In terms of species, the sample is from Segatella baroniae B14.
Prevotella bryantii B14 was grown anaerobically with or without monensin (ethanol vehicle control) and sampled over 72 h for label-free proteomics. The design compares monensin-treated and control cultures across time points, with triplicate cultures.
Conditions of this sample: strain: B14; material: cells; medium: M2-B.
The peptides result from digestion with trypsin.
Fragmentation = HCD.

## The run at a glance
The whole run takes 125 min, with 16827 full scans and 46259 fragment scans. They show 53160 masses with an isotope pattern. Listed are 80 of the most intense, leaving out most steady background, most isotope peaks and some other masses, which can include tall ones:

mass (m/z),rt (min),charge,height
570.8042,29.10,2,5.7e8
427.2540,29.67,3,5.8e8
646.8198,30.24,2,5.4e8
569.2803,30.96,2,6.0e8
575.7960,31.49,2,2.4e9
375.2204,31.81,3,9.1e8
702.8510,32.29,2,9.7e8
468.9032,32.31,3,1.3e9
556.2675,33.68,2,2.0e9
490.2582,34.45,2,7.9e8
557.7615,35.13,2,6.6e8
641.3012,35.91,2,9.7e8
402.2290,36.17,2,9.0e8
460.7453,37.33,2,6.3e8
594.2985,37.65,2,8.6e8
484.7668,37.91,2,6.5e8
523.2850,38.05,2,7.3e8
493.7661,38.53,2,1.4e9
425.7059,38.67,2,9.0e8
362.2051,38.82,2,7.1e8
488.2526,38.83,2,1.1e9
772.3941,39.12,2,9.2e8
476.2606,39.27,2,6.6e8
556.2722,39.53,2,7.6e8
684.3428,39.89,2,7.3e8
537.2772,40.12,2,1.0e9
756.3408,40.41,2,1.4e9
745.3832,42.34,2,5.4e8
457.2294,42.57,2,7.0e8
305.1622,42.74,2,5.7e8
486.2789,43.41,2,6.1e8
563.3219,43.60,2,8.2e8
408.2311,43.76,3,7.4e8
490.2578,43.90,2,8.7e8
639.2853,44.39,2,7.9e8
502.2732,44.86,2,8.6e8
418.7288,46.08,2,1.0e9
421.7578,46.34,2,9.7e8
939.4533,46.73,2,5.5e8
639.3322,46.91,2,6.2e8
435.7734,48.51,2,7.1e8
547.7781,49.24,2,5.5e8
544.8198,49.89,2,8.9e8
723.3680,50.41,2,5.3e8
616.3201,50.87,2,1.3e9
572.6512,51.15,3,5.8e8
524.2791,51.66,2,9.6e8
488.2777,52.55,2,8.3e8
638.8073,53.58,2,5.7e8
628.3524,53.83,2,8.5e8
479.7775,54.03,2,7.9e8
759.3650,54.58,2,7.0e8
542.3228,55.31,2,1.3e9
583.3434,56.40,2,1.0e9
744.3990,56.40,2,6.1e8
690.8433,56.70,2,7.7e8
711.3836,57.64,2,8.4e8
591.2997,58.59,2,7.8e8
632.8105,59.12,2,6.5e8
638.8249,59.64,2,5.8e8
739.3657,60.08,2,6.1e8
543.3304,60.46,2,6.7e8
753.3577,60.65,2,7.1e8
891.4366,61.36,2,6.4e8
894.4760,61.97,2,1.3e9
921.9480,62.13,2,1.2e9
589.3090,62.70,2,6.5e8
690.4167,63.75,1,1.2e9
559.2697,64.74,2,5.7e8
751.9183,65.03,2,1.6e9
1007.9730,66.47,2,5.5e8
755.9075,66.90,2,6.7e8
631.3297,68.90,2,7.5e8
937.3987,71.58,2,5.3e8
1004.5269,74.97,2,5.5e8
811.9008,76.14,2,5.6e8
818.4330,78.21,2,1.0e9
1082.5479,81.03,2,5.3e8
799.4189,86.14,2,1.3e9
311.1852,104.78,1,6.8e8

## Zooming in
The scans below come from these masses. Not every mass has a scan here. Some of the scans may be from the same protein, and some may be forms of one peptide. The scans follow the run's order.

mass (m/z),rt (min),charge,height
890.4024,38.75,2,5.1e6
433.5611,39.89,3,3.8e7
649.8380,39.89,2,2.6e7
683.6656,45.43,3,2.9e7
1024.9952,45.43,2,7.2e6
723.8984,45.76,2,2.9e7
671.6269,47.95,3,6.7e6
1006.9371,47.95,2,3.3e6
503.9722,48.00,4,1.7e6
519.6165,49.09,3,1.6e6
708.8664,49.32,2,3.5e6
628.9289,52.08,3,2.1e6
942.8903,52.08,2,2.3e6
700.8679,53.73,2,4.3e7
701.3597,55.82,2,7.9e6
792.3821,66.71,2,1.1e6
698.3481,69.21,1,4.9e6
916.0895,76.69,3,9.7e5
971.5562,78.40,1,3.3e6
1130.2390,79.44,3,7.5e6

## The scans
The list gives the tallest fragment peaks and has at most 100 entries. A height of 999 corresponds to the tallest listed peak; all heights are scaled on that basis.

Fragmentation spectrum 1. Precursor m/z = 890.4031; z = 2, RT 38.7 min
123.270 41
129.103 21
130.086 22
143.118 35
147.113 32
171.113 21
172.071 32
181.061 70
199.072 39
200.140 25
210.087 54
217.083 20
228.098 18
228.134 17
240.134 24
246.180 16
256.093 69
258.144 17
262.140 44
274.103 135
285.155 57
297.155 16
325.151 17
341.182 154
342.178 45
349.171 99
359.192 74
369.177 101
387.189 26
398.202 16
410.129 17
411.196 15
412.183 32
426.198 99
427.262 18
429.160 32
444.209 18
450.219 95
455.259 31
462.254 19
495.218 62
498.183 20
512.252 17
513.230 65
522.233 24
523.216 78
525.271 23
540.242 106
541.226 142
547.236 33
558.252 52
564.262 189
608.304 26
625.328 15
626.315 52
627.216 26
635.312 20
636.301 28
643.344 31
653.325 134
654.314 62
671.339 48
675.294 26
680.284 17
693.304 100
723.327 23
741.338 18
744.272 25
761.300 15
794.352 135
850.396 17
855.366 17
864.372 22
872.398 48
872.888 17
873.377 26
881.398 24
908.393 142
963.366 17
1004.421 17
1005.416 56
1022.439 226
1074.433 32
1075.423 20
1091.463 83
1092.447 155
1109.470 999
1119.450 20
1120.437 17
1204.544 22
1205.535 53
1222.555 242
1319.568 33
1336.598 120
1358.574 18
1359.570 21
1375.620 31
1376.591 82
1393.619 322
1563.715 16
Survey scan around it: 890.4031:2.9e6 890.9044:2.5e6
Fragment ions:
m/z 147.113: y(1) +K
m/z 262.140: y(2) +D
m/z 349.171: y(3) +S
m/z 450.219: y(4) +T
m/z 564.262: y(5) +N
m/z 693.304: y(6) +E
m/z 794.352: y(7) +T
m/z 908.393: y(8) +N
m/z 1022.439: y(9) +N
m/z 1109.470: y(10) +S
m/z 1222.555: y(11) +I
m/z 1336.598: y(12) +N
m/z 1393.619: y(13) +G
m/z 1563.715: y(15) +GL
m/z 217.083: b(2) +ES
m/z 274.103: b(3) +G
m/z 387.189: b(4) +L
m/z 444.209: b(5) +G
m/z 558.252: b(6) +N
m/z 671.339: b(7) +I
m/z 129.103: y(1)-H2O
m/z 130.086: y(1)-NH3
m/z 547.236: y(5)-NH3
m/z 675.294: y(6)-H2O
m/z 1004.421: y(9)-H2O
m/z 1005.416: y(9)-NH3
m/z 1091.463: y(10)-H2O
m/z 1092.447: y(10)-NH3
m/z 1204.544: y(11)-H2O
m/z 1205.535: y(11)-NH3
m/z 1319.568: y(12)-NH3
m/z 1375.620: y(13)-H2O
m/z 1376.591: y(13)-NH3
m/z 199.072: b(2)-H2O
m/z 256.093: b(3)-H2O
m/z 369.177: b(4)-H2O
m/z 426.198: b(5)-H2O
m/z 540.242: b(6)-H2O
m/z 541.226: b(6)-NH3
m/z 653.325: b(7)-H2O
m/z 654.314: b(7)-NH3
m/z 741.338: b(8)-NH3
m/z 359.192: a(4)
m/z 643.344: a(7)
m/z 881.398: precursor-H2O(2+)
m/z 143.118: internal GL-CO
m/z 171.113: internal GL
m/z 172.071: internal GN
m/z 200.140: internal NI-CO
m/z 228.134: internal NI
m/z 240.134: internal SGL-H2O
m/z 258.144: internal SGL
m/z 285.155: internal LGN
m/z 342.178: internal GLGN
Likeliest peptide: ESGLGNISNNTENTSDK - confident
Protein: Putative polysaccharide biosynthesis protein (PBR_1868, D8DUW5, Segatella baroniae)

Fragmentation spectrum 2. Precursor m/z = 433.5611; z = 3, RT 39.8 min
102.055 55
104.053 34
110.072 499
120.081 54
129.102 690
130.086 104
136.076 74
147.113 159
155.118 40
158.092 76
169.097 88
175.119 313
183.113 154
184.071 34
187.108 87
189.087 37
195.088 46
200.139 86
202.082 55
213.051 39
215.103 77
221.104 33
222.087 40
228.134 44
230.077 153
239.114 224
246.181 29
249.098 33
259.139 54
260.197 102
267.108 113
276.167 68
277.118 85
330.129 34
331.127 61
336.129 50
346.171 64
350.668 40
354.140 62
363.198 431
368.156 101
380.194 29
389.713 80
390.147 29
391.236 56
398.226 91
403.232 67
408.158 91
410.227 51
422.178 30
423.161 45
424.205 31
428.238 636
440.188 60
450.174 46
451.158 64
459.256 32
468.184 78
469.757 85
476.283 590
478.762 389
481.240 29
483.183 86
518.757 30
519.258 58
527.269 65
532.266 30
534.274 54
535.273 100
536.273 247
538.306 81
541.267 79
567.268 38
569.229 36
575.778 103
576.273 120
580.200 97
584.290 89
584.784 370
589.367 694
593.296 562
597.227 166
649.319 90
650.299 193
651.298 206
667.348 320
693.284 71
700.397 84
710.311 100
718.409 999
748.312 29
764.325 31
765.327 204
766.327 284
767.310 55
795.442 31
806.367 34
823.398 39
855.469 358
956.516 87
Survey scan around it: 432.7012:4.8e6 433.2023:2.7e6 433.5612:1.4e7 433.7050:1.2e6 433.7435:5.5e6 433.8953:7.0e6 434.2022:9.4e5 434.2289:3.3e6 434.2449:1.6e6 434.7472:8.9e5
Fragment ions:
m/z 175.119: y(1) +R
m/z 276.167: y(2) +T
m/z 363.198: y(3) +S
m/z 476.283: y(4) +L
m/z 589.367: y(5) +I
m/z 718.409: y(6) +E
m/z 855.469: y(7) +H
m/z 428.238: y(7)(2+)
m/z 956.516: y(8) +T
m/z 478.762: y(8)(2+)
m/z 536.273: y(9)(2+) +D
m/z 593.296: y(10)(2+) +N
m/z 228.134: b(2) +IN
m/z 710.311: b(6)
m/z 823.398: b(7) +I
m/z 158.092: y(1)-NH3
m/z 259.139: y(2)-NH3
m/z 346.171: y(3)-NH3
m/z 459.256: y(4)-NH3
m/z 700.397: y(6)-H2O
m/z 469.757: y(8)-H2O(2+)
m/z 527.269: y(9)-H2O(2+)
m/z 584.290: y(10)-H2O(2+)
m/z 584.784: y(10)-NH3(2+)
m/z 693.284: b(6)-NH3
m/z 806.367: b(7)-NH3
m/z 200.139: a(2)
m/z 189.087: internal ST
m/z 202.082: internal ND-CO
m/z 221.104: internal TH-H2O
m/z 230.077: internal ND
m/z 239.114: internal TH
m/z 249.098: internal HE-H2O
m/z 267.108: internal HE
m/z 331.127: internal NDT
m/z 336.129: internal DTH-H2O
m/z 354.140: internal DTH
m/z 368.156: internal THE
m/z 380.194: internal HEI
m/z 468.184: internal NDTH
m/z 481.240: internal THEI
m/z 483.183: internal DTHE
m/z 102.055: imm(E)
m/z 110.072: imm(H)
Likeliest peptide: INDTHEILSTR - confident
Protein: Putative polysaccharide biosynthesis protein (PBR_1868, D8DUW5, Segatella baroniae)
Apparently also in the isolation window: AKEFMLK [z=2] - y(1) 147.113, y(2) 260.197, y(3) 391.236, y(4) 538.306, y(5) 667.348, y(6) 795.442

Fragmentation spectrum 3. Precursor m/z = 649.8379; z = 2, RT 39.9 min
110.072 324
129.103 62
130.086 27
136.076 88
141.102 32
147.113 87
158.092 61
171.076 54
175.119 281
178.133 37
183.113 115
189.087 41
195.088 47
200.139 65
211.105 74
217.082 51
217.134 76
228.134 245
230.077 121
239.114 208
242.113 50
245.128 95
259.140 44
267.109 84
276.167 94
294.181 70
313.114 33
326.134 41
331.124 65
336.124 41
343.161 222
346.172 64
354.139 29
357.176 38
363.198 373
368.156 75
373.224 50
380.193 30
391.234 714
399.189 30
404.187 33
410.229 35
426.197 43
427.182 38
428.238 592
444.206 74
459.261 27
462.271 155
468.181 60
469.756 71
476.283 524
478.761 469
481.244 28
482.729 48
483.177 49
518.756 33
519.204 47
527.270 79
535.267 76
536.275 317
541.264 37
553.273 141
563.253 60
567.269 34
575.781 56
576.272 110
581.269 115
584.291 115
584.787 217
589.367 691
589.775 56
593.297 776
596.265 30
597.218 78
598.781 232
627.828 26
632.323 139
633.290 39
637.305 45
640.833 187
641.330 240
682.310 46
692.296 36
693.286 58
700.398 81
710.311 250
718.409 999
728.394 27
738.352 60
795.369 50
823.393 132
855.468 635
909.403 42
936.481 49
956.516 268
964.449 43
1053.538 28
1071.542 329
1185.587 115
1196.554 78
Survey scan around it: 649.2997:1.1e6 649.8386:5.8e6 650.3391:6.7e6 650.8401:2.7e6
The same neutral mass as scan 2, at another charge and at about the same time. Recurring here: that scan's y(5), y(6), y(7), y(7)(2+), y(8), y(8)(2+), y(9)(2+) and y(10)(2+).
Fragment ions:
m/z 175.119: y(1) +R
m/z 276.167: y(2) +T
m/z 363.198: y(3) +S
m/z 476.283: y(4) +L
m/z 589.367: y(5) +I
m/z 718.409: y(6) +E
m/z 855.468: y(7) +H
m/z 428.238: y(7)(2+)
m/z 956.516: y(8) +T
m/z 478.761: y(8)(2+)
m/z 1071.542: y(9) +D
m/z 536.275: y(9)(2+)
m/z 1185.587: y(10) +N
m/z 593.297: y(10)(2+)
m/z 228.134: b(2) +IN
m/z 343.161: b(3) +D
m/z 444.206: b(4) +T
m/z 581.269: b(5) +H
m/z 710.311: b(6) +E
m/z 823.393: b(7) +I
m/z 936.481: b(8) +L
m/z 158.092: y(1)-NH3
m/z 259.140: y(2)-NH3
m/z 346.172: y(3)-NH3
m/z 459.261: y(4)-NH3
m/z 700.398: y(6)-H2O
m/z 469.756: y(8)-H2O(2+)
m/z 1053.538: y(9)-H2O
m/z 527.270: y(9)-H2O(2+)
m/z 584.291: y(10)-H2O(2+)
m/z 584.787: y(10)-NH3(2+)
m/z 211.105: b(2)-NH3
m/z 326.134: b(3)-NH3
m/z 426.197: b(4)-H2O
m/z 427.182: b(4)-NH3
m/z 563.253: b(5)-H2O
m/z 692.296: b(6)-H2O
m/z 693.286: b(6)-NH3
m/z 200.139: a(2)
m/z 553.273: a(5)
m/z 640.833: precursor-H2O(2+)
m/z 641.330: precursor-NH3(2+)
m/z 171.076: internal ST-H2O
m/z 189.087: internal ST
m/z 217.082: internal DT
m/z 230.077: internal ND
m/z 239.114: internal TH
m/z 267.109: internal HE
m/z 313.114: internal NDT-H2O
m/z 331.124: internal NDT
m/z 354.139: internal DTH
m/z 368.156: internal THE
m/z 380.193: internal HEI
m/z 468.181: internal NDTH
m/z 481.244: internal THEI
m/z 110.072: imm(H)
Likeliest peptide: INDTHEILSTR - confident
Protein: Putative polysaccharide biosynthesis protein (PBR_1868, D8DUW5, Segatella baroniae)

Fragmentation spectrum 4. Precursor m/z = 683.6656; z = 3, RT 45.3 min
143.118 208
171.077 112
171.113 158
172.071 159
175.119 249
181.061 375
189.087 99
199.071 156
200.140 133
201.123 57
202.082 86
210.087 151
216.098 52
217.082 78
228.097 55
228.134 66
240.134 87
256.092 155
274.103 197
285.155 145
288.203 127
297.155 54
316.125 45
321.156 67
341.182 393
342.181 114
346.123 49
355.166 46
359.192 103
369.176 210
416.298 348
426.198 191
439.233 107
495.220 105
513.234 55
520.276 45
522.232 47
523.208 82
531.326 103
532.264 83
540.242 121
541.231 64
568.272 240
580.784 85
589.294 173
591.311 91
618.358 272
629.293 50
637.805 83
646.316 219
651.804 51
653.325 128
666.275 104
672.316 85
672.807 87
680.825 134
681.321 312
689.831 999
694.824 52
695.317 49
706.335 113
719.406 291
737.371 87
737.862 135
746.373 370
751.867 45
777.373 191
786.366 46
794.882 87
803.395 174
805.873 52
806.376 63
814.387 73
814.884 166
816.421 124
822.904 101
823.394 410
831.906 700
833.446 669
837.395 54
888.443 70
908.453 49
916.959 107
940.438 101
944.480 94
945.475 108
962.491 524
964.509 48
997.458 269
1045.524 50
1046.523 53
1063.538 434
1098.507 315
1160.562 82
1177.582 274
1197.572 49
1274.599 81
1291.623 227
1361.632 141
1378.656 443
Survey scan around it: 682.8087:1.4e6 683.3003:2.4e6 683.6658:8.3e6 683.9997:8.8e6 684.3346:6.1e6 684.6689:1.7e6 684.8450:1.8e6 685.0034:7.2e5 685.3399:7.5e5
Compared with scan 1, this peptide measures about 269.18 Da heavier. Recurring here: scan 1's b(2) and b(3). Shifted by that mass: scan 1's y(1) to 416.298 (y(3) here), y(2) to 531.326 (y(4) here), y(3) to 618.358 (y(5) here), y(4) to 719.406 (y(6) here), y(5) to 833.446 (y(7) here).
Fragment ions:
m/z 175.119: y(1) +R
m/z 288.203: y(2) +L
m/z 416.298: y(3) +K
m/z 531.326: y(4) +D
m/z 618.358: y(5) +S
m/z 719.406: y(6) +T
m/z 833.446: y(7) +N
m/z 962.491: y(8) +E
m/z 1063.538: y(9) +T
m/z 1177.582: y(10) +N
m/z 589.294: y(10)(2+)
m/z 1291.623: y(11) +N
m/z 646.316: y(11)(2+)
m/z 1378.656: y(12) +S
m/z 689.831: y(12)(2+)
m/z 746.373: y(13)(2+) +I
m/z 803.395: y(14)(2+) +N
m/z 831.906: y(15)(2+) +G
m/z 888.443: y(16)(2+) +L
m/z 916.959: y(17)(2+) +G
m/z 217.082: b(2) +ES
m/z 274.103: b(3) +G
m/z 200.140: y(3)-NH3(2+)
m/z 816.421: y(7)-NH3
m/z 944.480: y(8)-H2O
m/z 1045.524: y(9)-H2O
m/z 1160.562: y(10)-NH3
m/z 580.784: y(10)-NH3(2+)
m/z 1274.599: y(11)-NH3
m/z 637.805: y(11)-NH3(2+)
m/z 1361.632: y(12)-NH3
m/z 680.825: y(12)-H2O(2+)
m/z 681.321: y(12)-NH3(2+)
m/z 737.371: y(13)-H2O(2+)
m/z 737.862: y(13)-NH3(2+)
m/z 794.882: y(14)-NH3(2+)
m/z 822.904: y(15)-H2O(2+)
m/z 823.394: y(15)-NH3(2+)
m/z 908.453: y(17)-NH3(2+)
m/z 199.071: b(2)-H2O
m/z 256.092: b(3)-H2O
m/z 369.176: b(4)-H2O
m/z 426.198: b(5)-H2O
m/z 540.242: b(6)-H2O
m/z 541.231: b(6)-NH3
m/z 653.325: b(7)-H2O
m/z 189.087: a(2)
m/z 172.071: internal GN
m/z 201.123: internal IS
m/z 202.082: internal SN
m/z 216.098: internal NT
m/z 228.134: internal NI
m/z 285.155: internal LGN
m/z 316.125: internal SNN
m/z 945.475: y(8)-H2O+i
m/z 1046.523: y(9)-H2O+i
Likeliest peptide: ESGLGNISNNTENTSDKLR - confident
Protein: Putative polysaccharide biosynthesis protein (PBR_1868, D8DUW5, Segatella baroniae)
Apparently also in the isolation window: VAVTGYADAGTGSAK [z=2] - b(2) 171.113, y(6) 520.276, b(6) 591.311, y(8) 706.335, b(8) 777.373, y(10) 940.438, y(11) 997.458, y(12) 1098.507, y(13) 1197.572

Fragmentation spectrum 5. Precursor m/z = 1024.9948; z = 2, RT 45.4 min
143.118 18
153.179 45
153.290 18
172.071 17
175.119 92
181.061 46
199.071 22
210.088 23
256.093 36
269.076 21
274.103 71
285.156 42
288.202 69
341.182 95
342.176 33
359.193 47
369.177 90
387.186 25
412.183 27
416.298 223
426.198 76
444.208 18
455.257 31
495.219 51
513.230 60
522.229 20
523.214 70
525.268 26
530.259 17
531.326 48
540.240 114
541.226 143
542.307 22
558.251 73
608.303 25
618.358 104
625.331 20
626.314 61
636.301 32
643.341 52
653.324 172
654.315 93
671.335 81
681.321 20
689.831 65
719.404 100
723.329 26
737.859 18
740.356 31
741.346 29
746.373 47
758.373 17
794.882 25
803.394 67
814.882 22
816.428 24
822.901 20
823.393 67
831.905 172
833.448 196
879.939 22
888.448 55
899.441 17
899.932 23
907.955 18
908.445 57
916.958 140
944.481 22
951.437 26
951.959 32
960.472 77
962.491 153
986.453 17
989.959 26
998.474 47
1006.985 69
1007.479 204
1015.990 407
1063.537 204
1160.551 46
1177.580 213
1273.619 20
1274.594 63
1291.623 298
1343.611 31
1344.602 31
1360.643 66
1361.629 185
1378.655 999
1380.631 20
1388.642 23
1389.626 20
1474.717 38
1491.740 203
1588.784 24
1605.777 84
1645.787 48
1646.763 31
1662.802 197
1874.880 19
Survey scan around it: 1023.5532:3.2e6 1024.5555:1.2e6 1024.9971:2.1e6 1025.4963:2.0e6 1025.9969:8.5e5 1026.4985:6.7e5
Same neutral mass as scan 4, at another charge and at about the same time. The peaks in common include that scan's y(11), y(12), y(12)(2+), y(13)(2+), y(14)(2+), y(15)(2+), y(16)(2+) and y(17)(2+).
Fragment ions:
m/z 175.119: y(1) +R
m/z 288.202: y(2) +L
m/z 416.298: y(3) +K
m/z 531.326: y(4) +D
m/z 618.358: y(5) +S
m/z 719.404: y(6) +T
m/z 833.448: y(7) +N
m/z 962.491: y(8) +E
m/z 1063.537: y(9) +T
m/z 1177.580: y(10) +N
m/z 1291.623: y(11) +N
m/z 1378.655: y(12) +S
m/z 689.831: y(12)(2+)
m/z 1491.740: y(13) +I
m/z 746.373: y(13)(2+)
m/z 1605.777: y(14) +N
m/z 803.394: y(14)(2+)
m/z 1662.802: y(15) +G
m/z 831.905: y(15)(2+)
m/z 888.448: y(16)(2+) +L
m/z 916.958: y(17)(2+) +G
m/z 960.472: y(18)(2+) +S
m/z 274.103: b(3) +ESG
m/z 387.186: b(4) +L
m/z 444.208: b(5) +G
m/z 558.251: b(6) +N
m/z 671.335: b(7) +I
m/z 758.373: b(8) +S
m/z 986.453: b(10) +NN
m/z 1874.880: b(18)
m/z 816.428: y(7)-NH3
m/z 944.481: y(8)-H2O
m/z 1160.551: y(10)-NH3
m/z 1273.619: y(11)-H2O
m/z 1274.594: y(11)-NH3
m/z 1360.643: y(12)-H2O
m/z 1361.629: y(12)-NH3
m/z 681.321: y(12)-NH3(2+)
m/z 1474.717: y(13)-NH3
m/z 737.859: y(13)-NH3(2+)
m/z 794.882: y(14)-NH3(2+)
m/z 1645.787: y(15)-NH3
m/z 822.901: y(15)-H2O(2+)
m/z 823.393: y(15)-NH3(2+)
m/z 879.939: y(16)-NH3(2+)
m/z 907.955: y(17)-H2O(2+)
m/z 908.445: y(17)-NH3(2+)
m/z 951.959: y(18)-NH3(2+)
m/z 199.071: b(2)-H2O
m/z 256.093: b(3)-H2O
m/z 369.177: b(4)-H2O
m/z 426.198: b(5)-H2O
m/z 540.240: b(6)-H2O
m/z 541.226: b(6)-NH3
m/z 653.324: b(7)-H2O
m/z 654.315: b(7)-NH3
m/z 740.356: b(8)-H2O
m/z 741.346: b(8)-NH3
m/z 359.193: a(4)
m/z 530.259: a(6)
m/z 643.341: a(7)
m/z 1015.990: precursor-H2O(2+)
m/z 172.071: internal GN
m/z 285.156: internal LGN
m/z 342.176: internal GLGN
Likeliest peptide: ESGLGNISNNTENTSDKLR - confident
Protein: Putative polysaccharide biosynthesis protein (PBR_1868, D8DUW5, Segatella baroniae)

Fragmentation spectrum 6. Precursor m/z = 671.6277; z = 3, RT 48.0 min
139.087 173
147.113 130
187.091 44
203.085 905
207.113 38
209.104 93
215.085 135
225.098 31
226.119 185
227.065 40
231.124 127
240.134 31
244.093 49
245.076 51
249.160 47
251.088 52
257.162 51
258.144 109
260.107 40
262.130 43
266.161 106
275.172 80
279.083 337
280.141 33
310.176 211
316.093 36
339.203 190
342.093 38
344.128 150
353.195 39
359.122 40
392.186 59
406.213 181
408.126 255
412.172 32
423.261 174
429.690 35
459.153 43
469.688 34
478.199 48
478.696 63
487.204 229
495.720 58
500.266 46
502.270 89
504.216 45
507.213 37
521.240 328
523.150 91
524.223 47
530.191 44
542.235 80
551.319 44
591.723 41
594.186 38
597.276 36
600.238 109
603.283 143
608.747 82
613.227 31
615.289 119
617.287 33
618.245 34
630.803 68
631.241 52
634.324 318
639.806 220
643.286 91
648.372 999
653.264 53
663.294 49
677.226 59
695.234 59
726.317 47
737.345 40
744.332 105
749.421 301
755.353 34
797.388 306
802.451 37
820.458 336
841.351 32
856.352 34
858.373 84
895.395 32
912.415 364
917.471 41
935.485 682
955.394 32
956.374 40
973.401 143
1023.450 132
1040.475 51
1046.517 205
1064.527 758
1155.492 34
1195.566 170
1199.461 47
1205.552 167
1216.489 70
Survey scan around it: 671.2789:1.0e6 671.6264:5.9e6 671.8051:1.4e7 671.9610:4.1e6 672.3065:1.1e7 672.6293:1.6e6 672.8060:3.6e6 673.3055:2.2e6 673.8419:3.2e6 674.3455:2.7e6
Fragment ions:
m/z 147.113: y(1) +K
m/z 275.172: y(2) +Q
m/z 406.213: y(3) +M
m/z 521.240: y(4) +D
m/z 634.324: y(5) +L
m/z 797.388: y(6) +Y
m/z 912.415: y(7) +D
m/z 1040.475: y(8) +Q
m/z 1155.492: y(9) +D
m/z 266.161: b(2) +KH
m/z 353.195: b(3) +S
m/z 500.266: b(4) +F
m/z 615.289: b(5) +D
m/z 744.332: b(6) +E
m/z 858.373: b(7) +N
m/z 429.690: b(7)(2+)
m/z 973.401: b(8) +D
m/z 487.204: b(8)(2+)
m/z 1216.489: b(10) +QD
m/z 608.747: b(10)(2+)
m/z 257.162: y(2)-H2O
m/z 258.144: y(2)-NH3
m/z 504.216: y(4)-NH3
m/z 895.395: y(7)-NH3
m/z 1023.450: y(8)-NH3
m/z 597.276: b(5)-H2O
m/z 726.317: b(6)-H2O
m/z 841.351: b(7)-NH3
m/z 955.394: b(8)-H2O
m/z 956.374: b(8)-NH3
m/z 478.199: b(8)-H2O(2+)
m/z 478.696: b(8)-NH3(2+)
m/z 1199.461: b(10)-NH3
m/z 600.238: b(10)-NH3(2+)
m/z 359.122: internal DEN
m/z 507.213: internal DYLD
Likeliest peptide: KHSFDENDQDYLDMQK - confident
Protein: Putative polysaccharide biosynthesis protein (PBR_1868, D8DUW5, Segatella baroniae)
Apparently also in the isolation window: M[+15.9949]MEDATPQLYK [z=2] - b(2) 279.083, y(2) 310.176, b(3) 408.126, y(3) 423.261, b(4) 523.150, y(4) 551.319, y(5) 648.372, b(6) 695.234, y(6) 749.421, y(7) 820.458, y(8) 935.485, y(9) 1064.527, y(10) 1195.566

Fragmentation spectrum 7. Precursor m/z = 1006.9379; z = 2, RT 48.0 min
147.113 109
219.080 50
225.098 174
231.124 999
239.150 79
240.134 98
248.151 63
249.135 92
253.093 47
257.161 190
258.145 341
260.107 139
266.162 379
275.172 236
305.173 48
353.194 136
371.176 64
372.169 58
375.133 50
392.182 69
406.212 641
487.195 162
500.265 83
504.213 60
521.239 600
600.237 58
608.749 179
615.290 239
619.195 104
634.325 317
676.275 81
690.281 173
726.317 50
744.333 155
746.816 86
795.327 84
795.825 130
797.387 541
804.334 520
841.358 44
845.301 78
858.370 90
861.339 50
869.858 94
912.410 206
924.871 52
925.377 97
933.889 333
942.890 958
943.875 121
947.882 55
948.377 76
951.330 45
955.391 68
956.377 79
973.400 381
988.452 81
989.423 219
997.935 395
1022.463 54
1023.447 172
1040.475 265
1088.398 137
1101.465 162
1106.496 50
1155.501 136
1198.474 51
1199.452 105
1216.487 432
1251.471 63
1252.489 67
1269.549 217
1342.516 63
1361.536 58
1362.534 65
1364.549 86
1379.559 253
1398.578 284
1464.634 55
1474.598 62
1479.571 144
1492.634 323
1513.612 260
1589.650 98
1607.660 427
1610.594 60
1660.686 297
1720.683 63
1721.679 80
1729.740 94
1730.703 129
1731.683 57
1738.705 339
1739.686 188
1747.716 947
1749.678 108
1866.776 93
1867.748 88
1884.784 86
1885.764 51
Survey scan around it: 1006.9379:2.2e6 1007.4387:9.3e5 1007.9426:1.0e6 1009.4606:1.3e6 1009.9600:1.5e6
Same neutral mass as scan 6, in a different charge state and at about the same time. The peaks in common include that scan's y(2), y(3), y(4), y(5), y(6), y(7), y(8) and y(9).
Fragment ions:
m/z 147.113: y(1) +K
m/z 275.172: y(2) +Q
m/z 406.212: y(3) +M
m/z 521.239: y(4) +D
m/z 634.325: y(5) +L
m/z 797.387: y(6) +Y
m/z 912.410: y(7) +D
m/z 1040.475: y(8) +Q
m/z 1155.501: y(9) +D
m/z 1269.549: y(10) +N
m/z 1398.578: y(11) +E
m/z 1513.612: y(12) +D
m/z 1660.686: y(13) +F
m/z 1747.716: y(14) +S
m/z 1884.784: y(15) +H
m/z 942.890: y(15)(2+)
m/z 266.162: b(2) +KH
m/z 353.194: b(3) +S
m/z 500.265: b(4) +F
m/z 615.290: b(5) +D
m/z 744.333: b(6) +E
m/z 858.370: b(7) +N
m/z 973.400: b(8) +D
m/z 1101.465: b(9) +Q
m/z 1216.487: b(10) +D
m/z 608.749: b(10)(2+)
m/z 1379.559: b(11) +Y
m/z 690.281: b(11)(2+)
m/z 1492.634: b(12) +L
m/z 746.816: b(12)(2+)
m/z 1607.660: b(13) +D
m/z 804.334: b(13)(2+)
m/z 1738.705: b(14) +M
m/z 869.858: b(14)(2+)
m/z 1866.776: b(15) +Q
m/z 933.889: b(15)(2+)
m/z 257.161: y(2)-H2O
m/z 258.145: y(2)-NH3
m/z 504.213: y(4)-NH3
m/z 1022.463: y(8)-H2O
m/z 1023.447: y(8)-NH3
m/z 1730.703: y(14)-NH3
m/z 1867.748: y(15)-NH3
m/z 248.151: b(2)-H2O
m/z 249.135: b(2)-NH3
m/z 726.317: b(6)-H2O
m/z 841.358: b(7)-NH3
m/z 955.391: b(8)-H2O
m/z 956.377: b(8)-NH3
m/z 1198.474: b(10)-H2O
m/z 1199.452: b(10)-NH3
m/z 600.237: b(10)-NH3(2+)
m/z 1361.536: b(11)-H2O
m/z 1362.534: b(11)-NH3
m/z 1589.650: b(13)-H2O
m/z 795.327: b(13)-H2O(2+)
m/z 795.825: b(13)-NH3(2+)
m/z 1720.683: b(14)-H2O
m/z 1721.679: b(14)-NH3
m/z 861.339: b(14)-NH3(2+)
m/z 924.871: b(15)-H2O(2+)
m/z 925.377: b(15)-NH3(2+)
m/z 1464.634: a(12)
m/z 997.935: precursor-H2O(2+)
m/z 225.098: internal HS
m/z 260.107: internal MQ
m/z 372.169: internal HSF
m/z 375.133: internal DMQ
m/z 392.182: internal DYL
m/z 487.195: internal HSFD
Likeliest peptide: KHSFDENDQDYLDMQK - confident
Protein: Putative polysaccharide biosynthesis protein (PBR_1868, D8DUW5, Segatella baroniae)

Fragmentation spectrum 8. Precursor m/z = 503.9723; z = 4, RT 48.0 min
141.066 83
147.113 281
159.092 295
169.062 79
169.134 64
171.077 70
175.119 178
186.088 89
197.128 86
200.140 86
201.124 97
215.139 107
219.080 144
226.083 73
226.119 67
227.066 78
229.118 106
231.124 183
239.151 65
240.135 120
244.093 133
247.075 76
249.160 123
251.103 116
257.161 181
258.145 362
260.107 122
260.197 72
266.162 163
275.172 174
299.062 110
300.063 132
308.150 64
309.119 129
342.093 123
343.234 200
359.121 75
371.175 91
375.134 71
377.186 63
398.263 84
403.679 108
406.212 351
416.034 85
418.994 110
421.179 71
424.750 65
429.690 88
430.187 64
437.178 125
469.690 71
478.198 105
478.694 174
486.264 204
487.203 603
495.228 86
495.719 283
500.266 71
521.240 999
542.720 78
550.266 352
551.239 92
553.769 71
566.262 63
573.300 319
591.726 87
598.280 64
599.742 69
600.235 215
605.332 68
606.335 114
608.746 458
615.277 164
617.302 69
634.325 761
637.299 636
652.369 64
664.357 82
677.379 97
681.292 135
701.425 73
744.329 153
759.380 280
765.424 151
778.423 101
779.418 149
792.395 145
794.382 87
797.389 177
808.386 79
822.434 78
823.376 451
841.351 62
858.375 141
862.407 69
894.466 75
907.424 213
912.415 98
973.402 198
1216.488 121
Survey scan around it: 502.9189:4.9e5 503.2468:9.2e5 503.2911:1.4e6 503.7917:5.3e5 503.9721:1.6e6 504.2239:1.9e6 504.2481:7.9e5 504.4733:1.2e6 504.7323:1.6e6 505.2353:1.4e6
Same neutral mass as scan 7, at another charge and at about the same time. Recurring here: scan 7's b(10)(2+), y(1), y(2), y(3), y(4), y(5), y(6) and y(7).
Fragment ions:
m/z 147.113: y(1) +K
m/z 275.172: y(2) +Q
m/z 406.212: y(3) +M
m/z 521.240: y(4) +D
m/z 634.325: y(5) +L
m/z 797.389: y(6) +Y
m/z 912.415: y(7) +D
m/z 266.162: b(2) +KH
m/z 500.266: b(4) +SF
m/z 308.150: b(5)(2+) +D
m/z 744.329: b(6) +E
m/z 858.375: b(7) +N
m/z 429.690: b(7)(2+)
m/z 973.402: b(8) +D
m/z 487.203: b(8)(2+)
m/z 551.239: b(9)(2+) +Q
m/z 1216.488: b(10) +D
m/z 608.746: b(10)(2+)
m/z 257.161: y(2)-H2O
m/z 258.145: y(2)-NH3
m/z 617.302: y(5)-NH3
m/z 841.351: b(7)-NH3
m/z 421.179: b(7)-NH3(2+)
m/z 478.198: b(8)-H2O(2+)
m/z 478.694: b(8)-NH3(2+)
m/z 542.720: b(9)-NH3(2+)
m/z 599.742: b(10)-H2O(2+)
m/z 600.235: b(10)-NH3(2+)
m/z 201.124: internal LD-CO
m/z 219.080: internal DM-CO
m/z 226.083: internal EN-H2O
m/z 229.118: internal LD
m/z 244.093: internal EN
m/z 247.075: internal DM
m/z 260.107: internal MQ
m/z 359.121: internal DEN
m/z 375.134: internal DMQ
Likeliest peptide: KHSFDENDQDYLDMQK - confident
Protein: Putative polysaccharide biosynthesis protein (PBR_1868, D8DUW5, Segatella baroniae)

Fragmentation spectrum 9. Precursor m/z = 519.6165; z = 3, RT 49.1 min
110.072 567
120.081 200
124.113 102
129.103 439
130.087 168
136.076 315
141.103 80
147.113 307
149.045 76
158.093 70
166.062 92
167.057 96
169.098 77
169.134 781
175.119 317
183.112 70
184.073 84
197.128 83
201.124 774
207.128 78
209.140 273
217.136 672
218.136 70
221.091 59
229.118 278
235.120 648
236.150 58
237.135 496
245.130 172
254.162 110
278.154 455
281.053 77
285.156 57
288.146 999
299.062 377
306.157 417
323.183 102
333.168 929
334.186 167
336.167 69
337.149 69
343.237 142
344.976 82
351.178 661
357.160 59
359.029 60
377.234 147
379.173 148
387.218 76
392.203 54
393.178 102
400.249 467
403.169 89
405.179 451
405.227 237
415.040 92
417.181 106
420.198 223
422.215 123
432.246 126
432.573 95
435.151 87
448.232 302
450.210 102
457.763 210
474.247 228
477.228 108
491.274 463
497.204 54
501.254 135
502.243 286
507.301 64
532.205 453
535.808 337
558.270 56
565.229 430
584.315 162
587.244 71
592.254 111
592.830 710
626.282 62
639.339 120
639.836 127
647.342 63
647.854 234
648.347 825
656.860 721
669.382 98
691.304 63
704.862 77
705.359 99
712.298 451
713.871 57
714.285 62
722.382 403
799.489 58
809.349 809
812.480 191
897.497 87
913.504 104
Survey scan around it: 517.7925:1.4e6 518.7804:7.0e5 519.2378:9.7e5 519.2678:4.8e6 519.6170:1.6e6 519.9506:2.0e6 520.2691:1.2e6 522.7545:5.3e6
Fragment ions:
m/z 175.119: y(1) +R
m/z 799.489: y(6)
m/z 400.249: y(6)(2+)
m/z 457.763: y(7)(2+) +D
m/z 507.301: y(8)(2+) +V
m/z 535.808: y(9)(2+) +G
m/z 592.830: y(10)(2+) +N
m/z 656.860: y(11)(2+) +Q
m/z 722.382: y(12)(2+) +M
m/z 245.130: b(2) +LM
m/z 158.093: y(1)-NH3
m/z 669.382: y(5)-NH3
m/z 897.497: y(7)-NH3
m/z 584.315: y(10)-NH3(2+)
m/z 647.854: y(11)-H2O(2+)
m/z 648.347: y(11)-NH3(2+)
m/z 713.871: y(12)-NH3(2+)
m/z 217.136: a(2)
Likeliest peptide: LMQNGVDINQIRR - confident
Protein: Putative polysaccharide biosynthesis protein (PBR_1868, D8DUW5, Segatella baroniae)

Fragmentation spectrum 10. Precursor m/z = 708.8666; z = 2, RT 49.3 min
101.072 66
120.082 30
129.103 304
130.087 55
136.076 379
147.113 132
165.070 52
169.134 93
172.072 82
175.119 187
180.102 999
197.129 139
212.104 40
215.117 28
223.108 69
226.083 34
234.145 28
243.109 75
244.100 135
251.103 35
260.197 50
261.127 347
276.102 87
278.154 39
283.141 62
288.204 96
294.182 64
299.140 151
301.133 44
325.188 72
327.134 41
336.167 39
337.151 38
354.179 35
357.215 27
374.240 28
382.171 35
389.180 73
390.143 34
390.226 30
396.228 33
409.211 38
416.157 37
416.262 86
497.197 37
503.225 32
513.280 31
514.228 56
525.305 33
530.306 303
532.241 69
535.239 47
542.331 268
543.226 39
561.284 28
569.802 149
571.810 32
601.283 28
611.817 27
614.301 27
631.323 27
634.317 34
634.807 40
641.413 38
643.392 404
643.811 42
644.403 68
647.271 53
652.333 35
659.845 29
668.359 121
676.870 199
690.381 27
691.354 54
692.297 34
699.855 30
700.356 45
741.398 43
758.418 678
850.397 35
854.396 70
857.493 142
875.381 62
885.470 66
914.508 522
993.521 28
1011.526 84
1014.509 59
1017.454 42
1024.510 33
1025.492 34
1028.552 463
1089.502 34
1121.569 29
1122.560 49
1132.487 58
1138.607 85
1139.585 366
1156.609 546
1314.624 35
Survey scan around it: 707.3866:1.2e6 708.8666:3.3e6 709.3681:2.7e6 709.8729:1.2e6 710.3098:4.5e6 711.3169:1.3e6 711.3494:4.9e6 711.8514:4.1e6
Fragment ions:
m/z 175.119: y(1) +R
m/z 288.204: y(2) +I
m/z 416.262: y(3) +Q
m/z 530.306: y(4) +N
m/z 643.392: y(5) +I
m/z 758.418: y(6) +D
m/z 857.493: y(7) +V
m/z 914.508: y(8) +G
m/z 1028.552: y(9) +N
m/z 1156.609: y(10) +Q
m/z 261.127: b(2) +LM[+15.9949]
m/z 503.225: b(4) +QN
m/z 513.280: y(4)-NH3
m/z 741.398: y(6)-NH3
m/z 1011.526: y(9)-NH3
m/z 1138.607: y(10)-H2O
m/z 1139.585: y(10)-NH3
m/z 569.802: y(10)-H2O(2+)
m/z 643.811: y(11)-NH3(2+)
m/z 197.129: b(2)-CH4SO
m/z 325.188: b(3)-CH4SO
m/z 543.226: b(5)-NH3
m/z 676.870: precursor-CH4SO(2+)
m/z 700.356: precursor-NH3(2+)
m/z 172.072: internal NG
m/z 243.109: internal QN
m/z 276.102: internal M[+15.9949]Q
m/z 390.143: internal M[+15.9949]QN
m/z 101.072: imm(Q)
Likeliest peptide: LM[+15.9949]QNGVDINQIR - confident
Protein: Putative polysaccharide biosynthesis protein (PBR_1868, D8DUW5, Segatella baroniae)

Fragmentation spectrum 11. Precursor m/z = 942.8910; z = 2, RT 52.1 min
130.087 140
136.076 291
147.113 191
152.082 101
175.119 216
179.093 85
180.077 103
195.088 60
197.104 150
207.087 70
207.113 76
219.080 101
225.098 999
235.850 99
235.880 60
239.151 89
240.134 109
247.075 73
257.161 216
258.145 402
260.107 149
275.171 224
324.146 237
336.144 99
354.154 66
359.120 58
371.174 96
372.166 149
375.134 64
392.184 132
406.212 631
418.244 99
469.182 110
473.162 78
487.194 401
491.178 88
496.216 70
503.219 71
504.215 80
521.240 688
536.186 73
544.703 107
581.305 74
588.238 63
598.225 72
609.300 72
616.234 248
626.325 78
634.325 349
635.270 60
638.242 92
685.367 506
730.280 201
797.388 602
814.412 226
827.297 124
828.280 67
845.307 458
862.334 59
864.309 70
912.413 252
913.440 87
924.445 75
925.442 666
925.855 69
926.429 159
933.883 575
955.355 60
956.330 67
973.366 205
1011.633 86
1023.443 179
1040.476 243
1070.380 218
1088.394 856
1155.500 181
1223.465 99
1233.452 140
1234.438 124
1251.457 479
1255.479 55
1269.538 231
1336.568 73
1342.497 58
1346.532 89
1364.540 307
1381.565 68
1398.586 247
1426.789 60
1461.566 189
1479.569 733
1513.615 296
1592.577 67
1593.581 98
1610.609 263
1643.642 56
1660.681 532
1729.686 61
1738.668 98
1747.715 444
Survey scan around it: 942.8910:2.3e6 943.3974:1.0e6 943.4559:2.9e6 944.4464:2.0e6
Compared with scan 8, the neutral mass is about 128.09 Da lighter. Shared peaks include scan 8's y(1), y(2), y(3), y(4), y(5), y(6) and y(7). Shifted by that mass: scan 8's b(4) to 372.166 (b(3) here), b(6) to 616.234 (b(5) here), b(7) to 730.280 (b(6) here), b(8) to 845.307 (b(7) here), b(10) to 1088.394 (b(9) here).
Fragment ions:
m/z 147.113: y(1) +K
m/z 275.171: y(2) +Q
m/z 406.212: y(3) +M
m/z 521.240: y(4) +D
m/z 634.325: y(5) +L
m/z 797.388: y(6) +Y
m/z 912.413: y(7) +D
m/z 1040.476: y(8) +Q
m/z 1155.500: y(9) +D
m/z 1269.538: y(10) +N
m/z 635.270: y(10)(2+)
m/z 1398.586: y(11) +E
m/z 1513.615: y(12) +D
m/z 1660.681: y(13) +F
m/z 1747.715: y(14) +S
m/z 225.098: b(2) +HS
m/z 372.166: b(3) +F
m/z 487.194: b(4) +D
m/z 616.234: b(5) +E
m/z 730.280: b(6) +N
m/z 845.307: b(7) +D
m/z 973.366: b(8) +Q
m/z 1088.394: b(9) +D
m/z 544.703: b(9)(2+)
m/z 1251.457: b(10) +Y
m/z 1364.540: b(11) +L
m/z 1479.569: b(12) +D
m/z 1610.609: b(13) +M
m/z 1738.668: b(14) +Q
m/z 130.087: y(1)-NH3
m/z 257.161: y(2)-H2O
m/z 258.145: y(2)-NH3
m/z 504.215: y(4)-NH3
m/z 1023.443: y(8)-NH3
m/z 1381.565: y(11)-NH3
m/z 1643.642: y(13)-NH3
m/z 207.087: b(2)-H2O
m/z 354.154: b(3)-H2O
m/z 469.182: b(4)-H2O
m/z 598.225: b(5)-H2O
m/z 827.297: b(7)-H2O
m/z 828.280: b(7)-NH3
m/z 955.355: b(8)-H2O
m/z 1070.380: b(9)-H2O
m/z 536.186: b(9)-NH3(2+)
m/z 1233.452: b(10)-H2O
m/z 1234.438: b(10)-NH3
m/z 1346.532: b(11)-H2O
m/z 1461.566: b(12)-H2O
m/z 1593.581: b(13)-NH3
m/z 197.104: a(2)
m/z 588.238: a(5)
m/z 1223.465: a(10)
m/z 933.883: precursor-H2O(2+)
m/z 219.080: internal DM-CO
m/z 247.075: internal DM
m/z 260.107: internal MQ
m/z 359.120: internal DEN
m/z 375.134: internal DMQ
m/z 392.184: internal DYL
m/z 473.162: internal NDQD
m/z 136.076: imm(Y)
Likeliest peptide: HSFDENDQDYLDMQK - confident
Protein: Putative polysaccharide biosynthesis protein (PBR_1868, D8DUW5, Segatella baroniae)

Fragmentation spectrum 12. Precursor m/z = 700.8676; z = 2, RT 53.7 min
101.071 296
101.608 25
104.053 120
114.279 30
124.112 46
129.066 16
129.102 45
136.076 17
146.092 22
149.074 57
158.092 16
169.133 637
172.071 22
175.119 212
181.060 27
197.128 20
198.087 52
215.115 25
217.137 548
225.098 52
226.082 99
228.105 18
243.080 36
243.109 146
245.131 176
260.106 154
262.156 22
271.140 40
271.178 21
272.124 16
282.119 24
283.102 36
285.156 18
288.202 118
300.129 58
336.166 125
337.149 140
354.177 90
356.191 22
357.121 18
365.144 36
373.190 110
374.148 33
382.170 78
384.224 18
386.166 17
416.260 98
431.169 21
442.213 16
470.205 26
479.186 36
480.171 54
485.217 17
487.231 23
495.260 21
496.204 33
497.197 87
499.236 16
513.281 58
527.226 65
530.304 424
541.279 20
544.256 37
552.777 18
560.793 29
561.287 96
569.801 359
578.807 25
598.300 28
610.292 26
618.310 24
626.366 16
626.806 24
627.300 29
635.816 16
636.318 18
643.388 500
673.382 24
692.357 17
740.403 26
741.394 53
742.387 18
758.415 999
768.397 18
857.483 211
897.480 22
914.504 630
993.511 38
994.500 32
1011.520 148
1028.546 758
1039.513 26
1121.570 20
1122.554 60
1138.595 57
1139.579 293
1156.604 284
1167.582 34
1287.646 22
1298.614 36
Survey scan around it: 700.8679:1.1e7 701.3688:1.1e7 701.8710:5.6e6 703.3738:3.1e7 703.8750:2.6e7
Against scan 10, the neutral mass is about 16.00 Da lighter. Recurring here: scan 10's y(3), y(4), y(5), y(6), y(7), y(8), y(9) and y(10). Moved by the same mass: scan 10's b(2) to 245.131, b(4) to 487.231.
Fragment ions:
m/z 175.119: y(1) +R
m/z 288.202: y(2) +I
m/z 416.260: y(3) +Q
m/z 530.304: y(4) +N
m/z 643.388: y(5) +I
m/z 758.415: y(6) +D
m/z 857.483: y(7) +V
m/z 914.504: y(8) +G
m/z 1028.546: y(9) +N
m/z 1156.604: y(10) +Q
m/z 578.807: y(10)(2+)
m/z 1287.646: y(11) +M
m/z 245.131: b(2) +LM
m/z 373.190: b(3) +Q
m/z 487.231: b(4) +N
m/z 544.256: b(5) +G
m/z 158.092: y(1)-NH3
m/z 271.178: y(2)-NH3
m/z 513.281: y(4)-NH3
m/z 626.366: y(5)-NH3
m/z 740.403: y(6)-H2O
m/z 741.394: y(6)-NH3
m/z 897.480: y(8)-NH3
m/z 1011.520: y(9)-NH3
m/z 1138.595: y(10)-H2O
m/z 1139.579: y(10)-NH3
m/z 569.801: y(10)-H2O(2+)
m/z 635.816: y(11)-NH3(2+)
m/z 470.205: b(4)-NH3
m/z 527.226: b(5)-NH3
m/z 217.137: a(2)
m/z 692.357: precursor-NH3(2+)
m/z 172.071: internal NG
m/z 215.115: internal QN-CO
m/z 243.109: internal QN
m/z 260.106: internal MQ
m/z 271.140: internal NGV
m/z 272.124: internal GVD
m/z 300.129: internal QNG
m/z 356.191: internal INQ
m/z 374.148: internal MQN
m/z 386.166: internal NGVD
m/z 431.169: internal MQNG
m/z 101.071: imm(Q)
m/z 104.053: imm(M)
m/z 636.318: y(11)-NH3(2+)+i
Likeliest peptide: LMQNGVDINQIR - confident
Protein: Putative polysaccharide biosynthesis protein (PBR_1868, D8DUW5, Segatella baroniae)

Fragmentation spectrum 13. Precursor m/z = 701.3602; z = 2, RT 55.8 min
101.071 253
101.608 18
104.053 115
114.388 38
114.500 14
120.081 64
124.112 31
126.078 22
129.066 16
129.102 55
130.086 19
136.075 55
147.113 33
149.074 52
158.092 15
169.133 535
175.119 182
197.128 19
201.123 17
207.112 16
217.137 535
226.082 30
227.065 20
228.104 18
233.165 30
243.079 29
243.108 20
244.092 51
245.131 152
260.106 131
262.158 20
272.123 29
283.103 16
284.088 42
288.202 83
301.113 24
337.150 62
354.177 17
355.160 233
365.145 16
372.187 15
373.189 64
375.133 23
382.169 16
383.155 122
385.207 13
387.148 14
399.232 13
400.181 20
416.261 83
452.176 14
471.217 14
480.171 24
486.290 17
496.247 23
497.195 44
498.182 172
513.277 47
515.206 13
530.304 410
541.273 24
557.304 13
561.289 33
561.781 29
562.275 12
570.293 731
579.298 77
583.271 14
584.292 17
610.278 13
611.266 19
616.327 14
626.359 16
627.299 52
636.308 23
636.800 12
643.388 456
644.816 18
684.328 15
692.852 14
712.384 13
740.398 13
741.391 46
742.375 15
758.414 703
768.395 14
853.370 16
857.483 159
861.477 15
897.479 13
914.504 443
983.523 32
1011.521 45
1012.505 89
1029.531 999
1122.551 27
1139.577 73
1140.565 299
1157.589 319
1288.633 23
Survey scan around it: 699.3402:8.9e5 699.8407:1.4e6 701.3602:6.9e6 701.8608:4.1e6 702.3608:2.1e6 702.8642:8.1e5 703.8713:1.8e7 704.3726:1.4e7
Against scan 12, the neutral mass is about 0.99 Da heavier. Shared peaks include scan 12's y(1), y(2), y(3), y(4), y(5), y(6), y(7) and y(8). Moved by the same mass, divided by the ion's charge: scan 12's y(9) to 1029.531, y(10) to 1157.589, y(10)(2+) to 579.298, y(11) to 1288.633.
Fragment ions:
m/z 175.119: y(1) +R
m/z 288.202: y(2) +I
m/z 416.261: y(3) +Q
m/z 530.304: y(4) +N
m/z 643.388: y(5) +I
m/z 758.414: y(6) +D
m/z 857.483: y(7) +V
m/z 914.504: y(8) +G
m/z 1029.531: y(9) +N[+0.9840]
m/z 1157.589: y(10) +Q
m/z 579.298: y(10)(2+)
m/z 1288.633: y(11) +M
m/z 644.816: y(11)(2+)
m/z 245.131: b(2) +LM
m/z 373.189: b(3) +Q
m/z 158.092: y(1)-NH3
m/z 399.232: y(3)-NH3
m/z 513.277: y(4)-NH3
m/z 626.359: y(5)-NH3
m/z 740.398: y(6)-H2O
m/z 741.391: y(6)-NH3
m/z 897.479: y(8)-NH3
m/z 1011.521: y(9)-H2O
m/z 1012.505: y(9)-NH3
m/z 1139.577: y(10)-H2O
m/z 1140.565: y(10)-NH3
m/z 570.293: y(10)-H2O(2+)
m/z 636.308: y(11)-NH3(2+)
m/z 217.137: a(2)
m/z 692.852: precursor-NH3(2+)
m/z 243.108: internal NQ
m/z 244.092: internal QN[+0.9840]
m/z 260.106: internal MQ
m/z 272.123: internal N[+0.9840]GV
m/z 301.113: internal QN[+0.9840]G
m/z 375.133: internal MQN[+0.9840]
m/z 385.207: internal GVDI
m/z 387.148: internal N[+0.9840]GVD
m/z 400.181: internal QN[+0.9840]GV
m/z 471.217: internal DINQ
m/z 101.071: imm(Q)
m/z 104.053: imm(M)
Likeliest peptide: LMQN[+0.9840]GVDINQIR - confident
Protein: Putative polysaccharide biosynthesis protein (PBR_1868, D8DUW5, Segatella baroniae)

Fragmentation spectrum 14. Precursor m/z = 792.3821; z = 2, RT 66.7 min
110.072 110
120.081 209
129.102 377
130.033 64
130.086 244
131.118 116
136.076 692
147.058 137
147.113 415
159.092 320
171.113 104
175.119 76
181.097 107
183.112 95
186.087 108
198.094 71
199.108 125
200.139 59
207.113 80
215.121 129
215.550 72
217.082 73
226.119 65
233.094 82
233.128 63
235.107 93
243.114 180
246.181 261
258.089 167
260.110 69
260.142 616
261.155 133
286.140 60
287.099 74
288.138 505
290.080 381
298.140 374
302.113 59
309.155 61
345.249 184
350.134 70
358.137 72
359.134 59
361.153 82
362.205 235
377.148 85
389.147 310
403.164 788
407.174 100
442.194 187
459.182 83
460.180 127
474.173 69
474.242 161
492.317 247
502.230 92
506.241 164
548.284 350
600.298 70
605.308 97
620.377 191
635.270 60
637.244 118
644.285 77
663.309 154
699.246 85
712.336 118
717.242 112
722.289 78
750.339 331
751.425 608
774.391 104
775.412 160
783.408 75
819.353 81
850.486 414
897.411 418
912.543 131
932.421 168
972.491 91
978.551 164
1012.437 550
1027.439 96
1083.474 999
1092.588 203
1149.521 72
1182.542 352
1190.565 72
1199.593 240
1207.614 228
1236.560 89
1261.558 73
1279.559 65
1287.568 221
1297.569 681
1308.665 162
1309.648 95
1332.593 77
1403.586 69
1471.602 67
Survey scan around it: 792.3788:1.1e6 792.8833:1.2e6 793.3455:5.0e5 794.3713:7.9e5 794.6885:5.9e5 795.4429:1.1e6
Fragment ions:
m/z 147.113: y(1) +K
m/z 246.181: y(2) +V
m/z 345.249: y(3) +V
m/z 492.317: y(4) +F
m/z 620.377: y(5) +Q
m/z 751.425: y(6) +M
m/z 850.486: y(7) +V
m/z 978.551: y(8) +Q
m/z 1092.588: y(9) +N
m/z 1207.614: y(10) +D
m/z 1308.665: y(11) +T
m/z 377.148: b(4)
m/z 129.102: y(1)-H2O
m/z 130.086: y(1)-NH3
m/z 258.089: b(3)-H2O
m/z 359.134: b(4)-H2O
m/z 358.137: internal DNQ
m/z 407.174: internal MQF
m/z 459.182: internal TDNQ
m/z 506.241: internal VMQF
m/z 120.081: imm(F)
Likeliest peptide: GSMTDNQVMQFVVK - confident
Protein: Putative polysaccharide biosynthesis protein (PBR_1868, D8DUW5, Segatella baroniae)

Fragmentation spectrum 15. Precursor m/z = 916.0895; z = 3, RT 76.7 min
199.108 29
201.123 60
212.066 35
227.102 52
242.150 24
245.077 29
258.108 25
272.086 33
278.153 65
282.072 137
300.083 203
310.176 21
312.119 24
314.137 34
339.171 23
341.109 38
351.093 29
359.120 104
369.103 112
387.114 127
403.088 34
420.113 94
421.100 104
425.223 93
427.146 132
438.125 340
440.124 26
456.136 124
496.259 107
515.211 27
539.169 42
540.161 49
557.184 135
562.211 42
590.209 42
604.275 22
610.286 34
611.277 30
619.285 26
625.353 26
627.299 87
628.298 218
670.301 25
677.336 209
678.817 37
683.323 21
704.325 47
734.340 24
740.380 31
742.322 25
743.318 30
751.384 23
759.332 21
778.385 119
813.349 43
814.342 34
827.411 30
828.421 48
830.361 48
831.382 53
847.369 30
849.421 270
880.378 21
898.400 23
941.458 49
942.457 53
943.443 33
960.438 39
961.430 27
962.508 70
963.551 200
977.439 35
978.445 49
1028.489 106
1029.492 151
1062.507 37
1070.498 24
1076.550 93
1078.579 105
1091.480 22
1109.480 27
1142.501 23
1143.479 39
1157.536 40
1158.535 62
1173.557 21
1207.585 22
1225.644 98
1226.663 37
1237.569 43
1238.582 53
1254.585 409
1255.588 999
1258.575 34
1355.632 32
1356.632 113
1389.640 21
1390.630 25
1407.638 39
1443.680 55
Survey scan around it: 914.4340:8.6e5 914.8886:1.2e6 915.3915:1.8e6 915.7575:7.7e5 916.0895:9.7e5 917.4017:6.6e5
Fragment ions:
m/z 677.336: y(5)
m/z 339.171: y(5)(2+)
m/z 778.385: y(6) +T
m/z 849.421: y(7) +A
m/z 425.223: y(7)(2+)
m/z 962.508: y(8) +I
m/z 1076.550: y(9) +N
m/z 1207.585: y(10) +M
m/z 604.275: b(5)
m/z 847.369: b(7) +NE
m/z 960.438: b(8) +L
m/z 941.458: y(16)-NH3(2+)
m/z 1062.507: y(18)-H2O(2+)
m/z 201.123: a(2)
Likeliest peptide: DIFNNNELTFESNMNIATPQNYR via the M+1 peak - leaning
Protein: Putative polysaccharide biosynthesis protein (PBR_1868, D8DUW5, Segatella baroniae), if the peptide is right

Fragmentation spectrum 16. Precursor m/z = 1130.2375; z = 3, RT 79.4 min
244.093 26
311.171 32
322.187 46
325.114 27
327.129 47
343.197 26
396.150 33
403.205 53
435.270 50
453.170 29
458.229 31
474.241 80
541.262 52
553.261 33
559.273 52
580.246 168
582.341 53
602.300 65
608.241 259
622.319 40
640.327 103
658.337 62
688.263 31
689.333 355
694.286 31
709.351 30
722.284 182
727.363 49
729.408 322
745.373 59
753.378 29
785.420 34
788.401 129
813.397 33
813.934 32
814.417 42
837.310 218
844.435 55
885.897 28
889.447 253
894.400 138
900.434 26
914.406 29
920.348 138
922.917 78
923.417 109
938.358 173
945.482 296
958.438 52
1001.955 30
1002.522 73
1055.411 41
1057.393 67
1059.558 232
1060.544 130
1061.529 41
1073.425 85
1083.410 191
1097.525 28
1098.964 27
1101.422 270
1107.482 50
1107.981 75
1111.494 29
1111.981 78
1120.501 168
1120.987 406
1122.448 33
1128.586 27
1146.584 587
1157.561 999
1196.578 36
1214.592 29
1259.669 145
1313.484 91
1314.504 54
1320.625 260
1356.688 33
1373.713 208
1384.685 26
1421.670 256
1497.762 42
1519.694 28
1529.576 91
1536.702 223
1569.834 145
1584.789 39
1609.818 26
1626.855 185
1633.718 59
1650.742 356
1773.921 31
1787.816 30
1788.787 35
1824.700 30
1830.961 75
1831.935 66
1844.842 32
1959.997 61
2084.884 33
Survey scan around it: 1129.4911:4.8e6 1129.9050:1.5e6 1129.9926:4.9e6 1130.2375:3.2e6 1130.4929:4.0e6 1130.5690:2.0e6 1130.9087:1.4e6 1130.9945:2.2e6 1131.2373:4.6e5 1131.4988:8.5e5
Fragment ions:
m/z 403.205: y(3) +NNR
m/z 474.241: y(4) +A
m/z 602.300: y(5) +Q
m/z 689.333: y(6) +S
m/z 788.401: y(7) +V
m/z 889.447: y(8) +T
m/z 1059.558: y(10) +GL
m/z 1146.584: y(11) +S
m/z 1259.669: y(12) +I
m/z 1373.713: y(13) +N
m/z 1569.834: y(15) +PV
m/z 785.420: y(15)(2+)
m/z 1626.855: y(16) +G
m/z 813.934: y(16)(2+)
m/z 1773.921: y(17) +F
m/z 1959.997: y(19) +EG
m/z 343.197: b(3) +TIQ
m/z 458.229: b(4) +D
m/z 559.273: b(5) +T
m/z 658.337: b(6) +V
m/z 745.373: b(7) +S
m/z 1214.592: b(12)
m/z 1356.688: y(13)-NH3
m/z 1609.818: y(16)-NH3
m/z 541.262: b(5)-H2O
m/z 640.327: b(6)-H2O
m/z 727.363: b(7)-H2O
m/z 1196.578: b(12)-H2O
m/z 311.171: internal PVN
Likeliest peptide: TIQDTVSPDGTVTIEGFGPVNISGLTVSQANNR via the M+1 peak - confident
Protein: Putative polysaccharide biosynthesis protein (PBR_1868, D8DUW5, Segatella baroniae)

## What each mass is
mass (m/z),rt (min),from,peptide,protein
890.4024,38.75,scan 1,ESGLGNISNNTENTSDK,Putative polysaccharide biosynthesis protein (D8DUW5)
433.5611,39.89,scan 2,INDTHEILSTR,Putative polysaccharide biosynthesis protein (D8DUW5)
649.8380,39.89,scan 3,INDTHEILSTR,Putative polysaccharide biosynthesis protein (D8DUW5)
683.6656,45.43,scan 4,ESGLGNISNNTENTSDKLR,Putative polysaccharide biosynthesis protein (D8DUW5)
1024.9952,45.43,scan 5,ESGLGNISNNTENTSDKLR,Putative polysaccharide biosynthesis protein (D8DUW5)
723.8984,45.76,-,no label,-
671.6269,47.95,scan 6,KHSFDENDQDYLDMQK,Putative polysaccharide biosynthesis protein (D8DUW5)
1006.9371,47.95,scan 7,KHSFDENDQDYLDMQK,Putative polysaccharide biosynthesis protein (D8DUW5)
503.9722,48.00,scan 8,KHSFDENDQDYLDMQK,Putative polysaccharide biosynthesis protein (D8DUW5)
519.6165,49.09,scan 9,LMQNGVDINQIRR,Putative polysaccharide biosynthesis protein (D8DUW5)
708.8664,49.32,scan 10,LM[+15.9949]QNGVDINQIR,Putative polysaccharide biosynthesis protein (D8DUW5)
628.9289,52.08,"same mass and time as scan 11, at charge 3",HSFDENDQDYLDMQK,Putative polysaccharide biosynthesis protein (D8DUW5)
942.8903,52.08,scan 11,HSFDENDQDYLDMQK,Putative polysaccharide biosynthesis protein (D8DUW5)
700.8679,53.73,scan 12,LMQNGVDINQIR,Putative polysaccharide biosynthesis protein (D8DUW5)
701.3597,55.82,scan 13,LMQN[+0.9840]GVDINQIR,Putative polysaccharide biosynthesis protein (D8DUW5)
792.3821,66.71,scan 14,GSMTDNQVMQFVVK,Putative polysaccharide biosynthesis protein (D8DUW5)
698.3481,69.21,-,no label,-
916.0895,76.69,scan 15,DIFNNNELTFESNMNIATPQNYR via the M+1 peak (uncertain),"Putative polysaccharide biosynthesis protein (D8DUW5), if the peptide is right"
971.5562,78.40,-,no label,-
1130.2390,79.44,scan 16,TIQDTVSPDGTVTIEGFGPVNISGLTVSQANNR via the M+1 peak,Putative polysaccharide biosynthesis protein (D8DUW5)

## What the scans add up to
- Scans 1, 2, 3, 4, 5, 6, 7, 8, 9, 10, 11, 12, 13, 14 and 16: 9 peptides of Putative polysaccharide biosynthesis protein (PBR_1868, D8DUW5, Segatella baroniae). These scans cover residues 23-36, 51-63, 74-92, 117-143 and 214-246 of its 867 residues. Scan 15 may belong here too.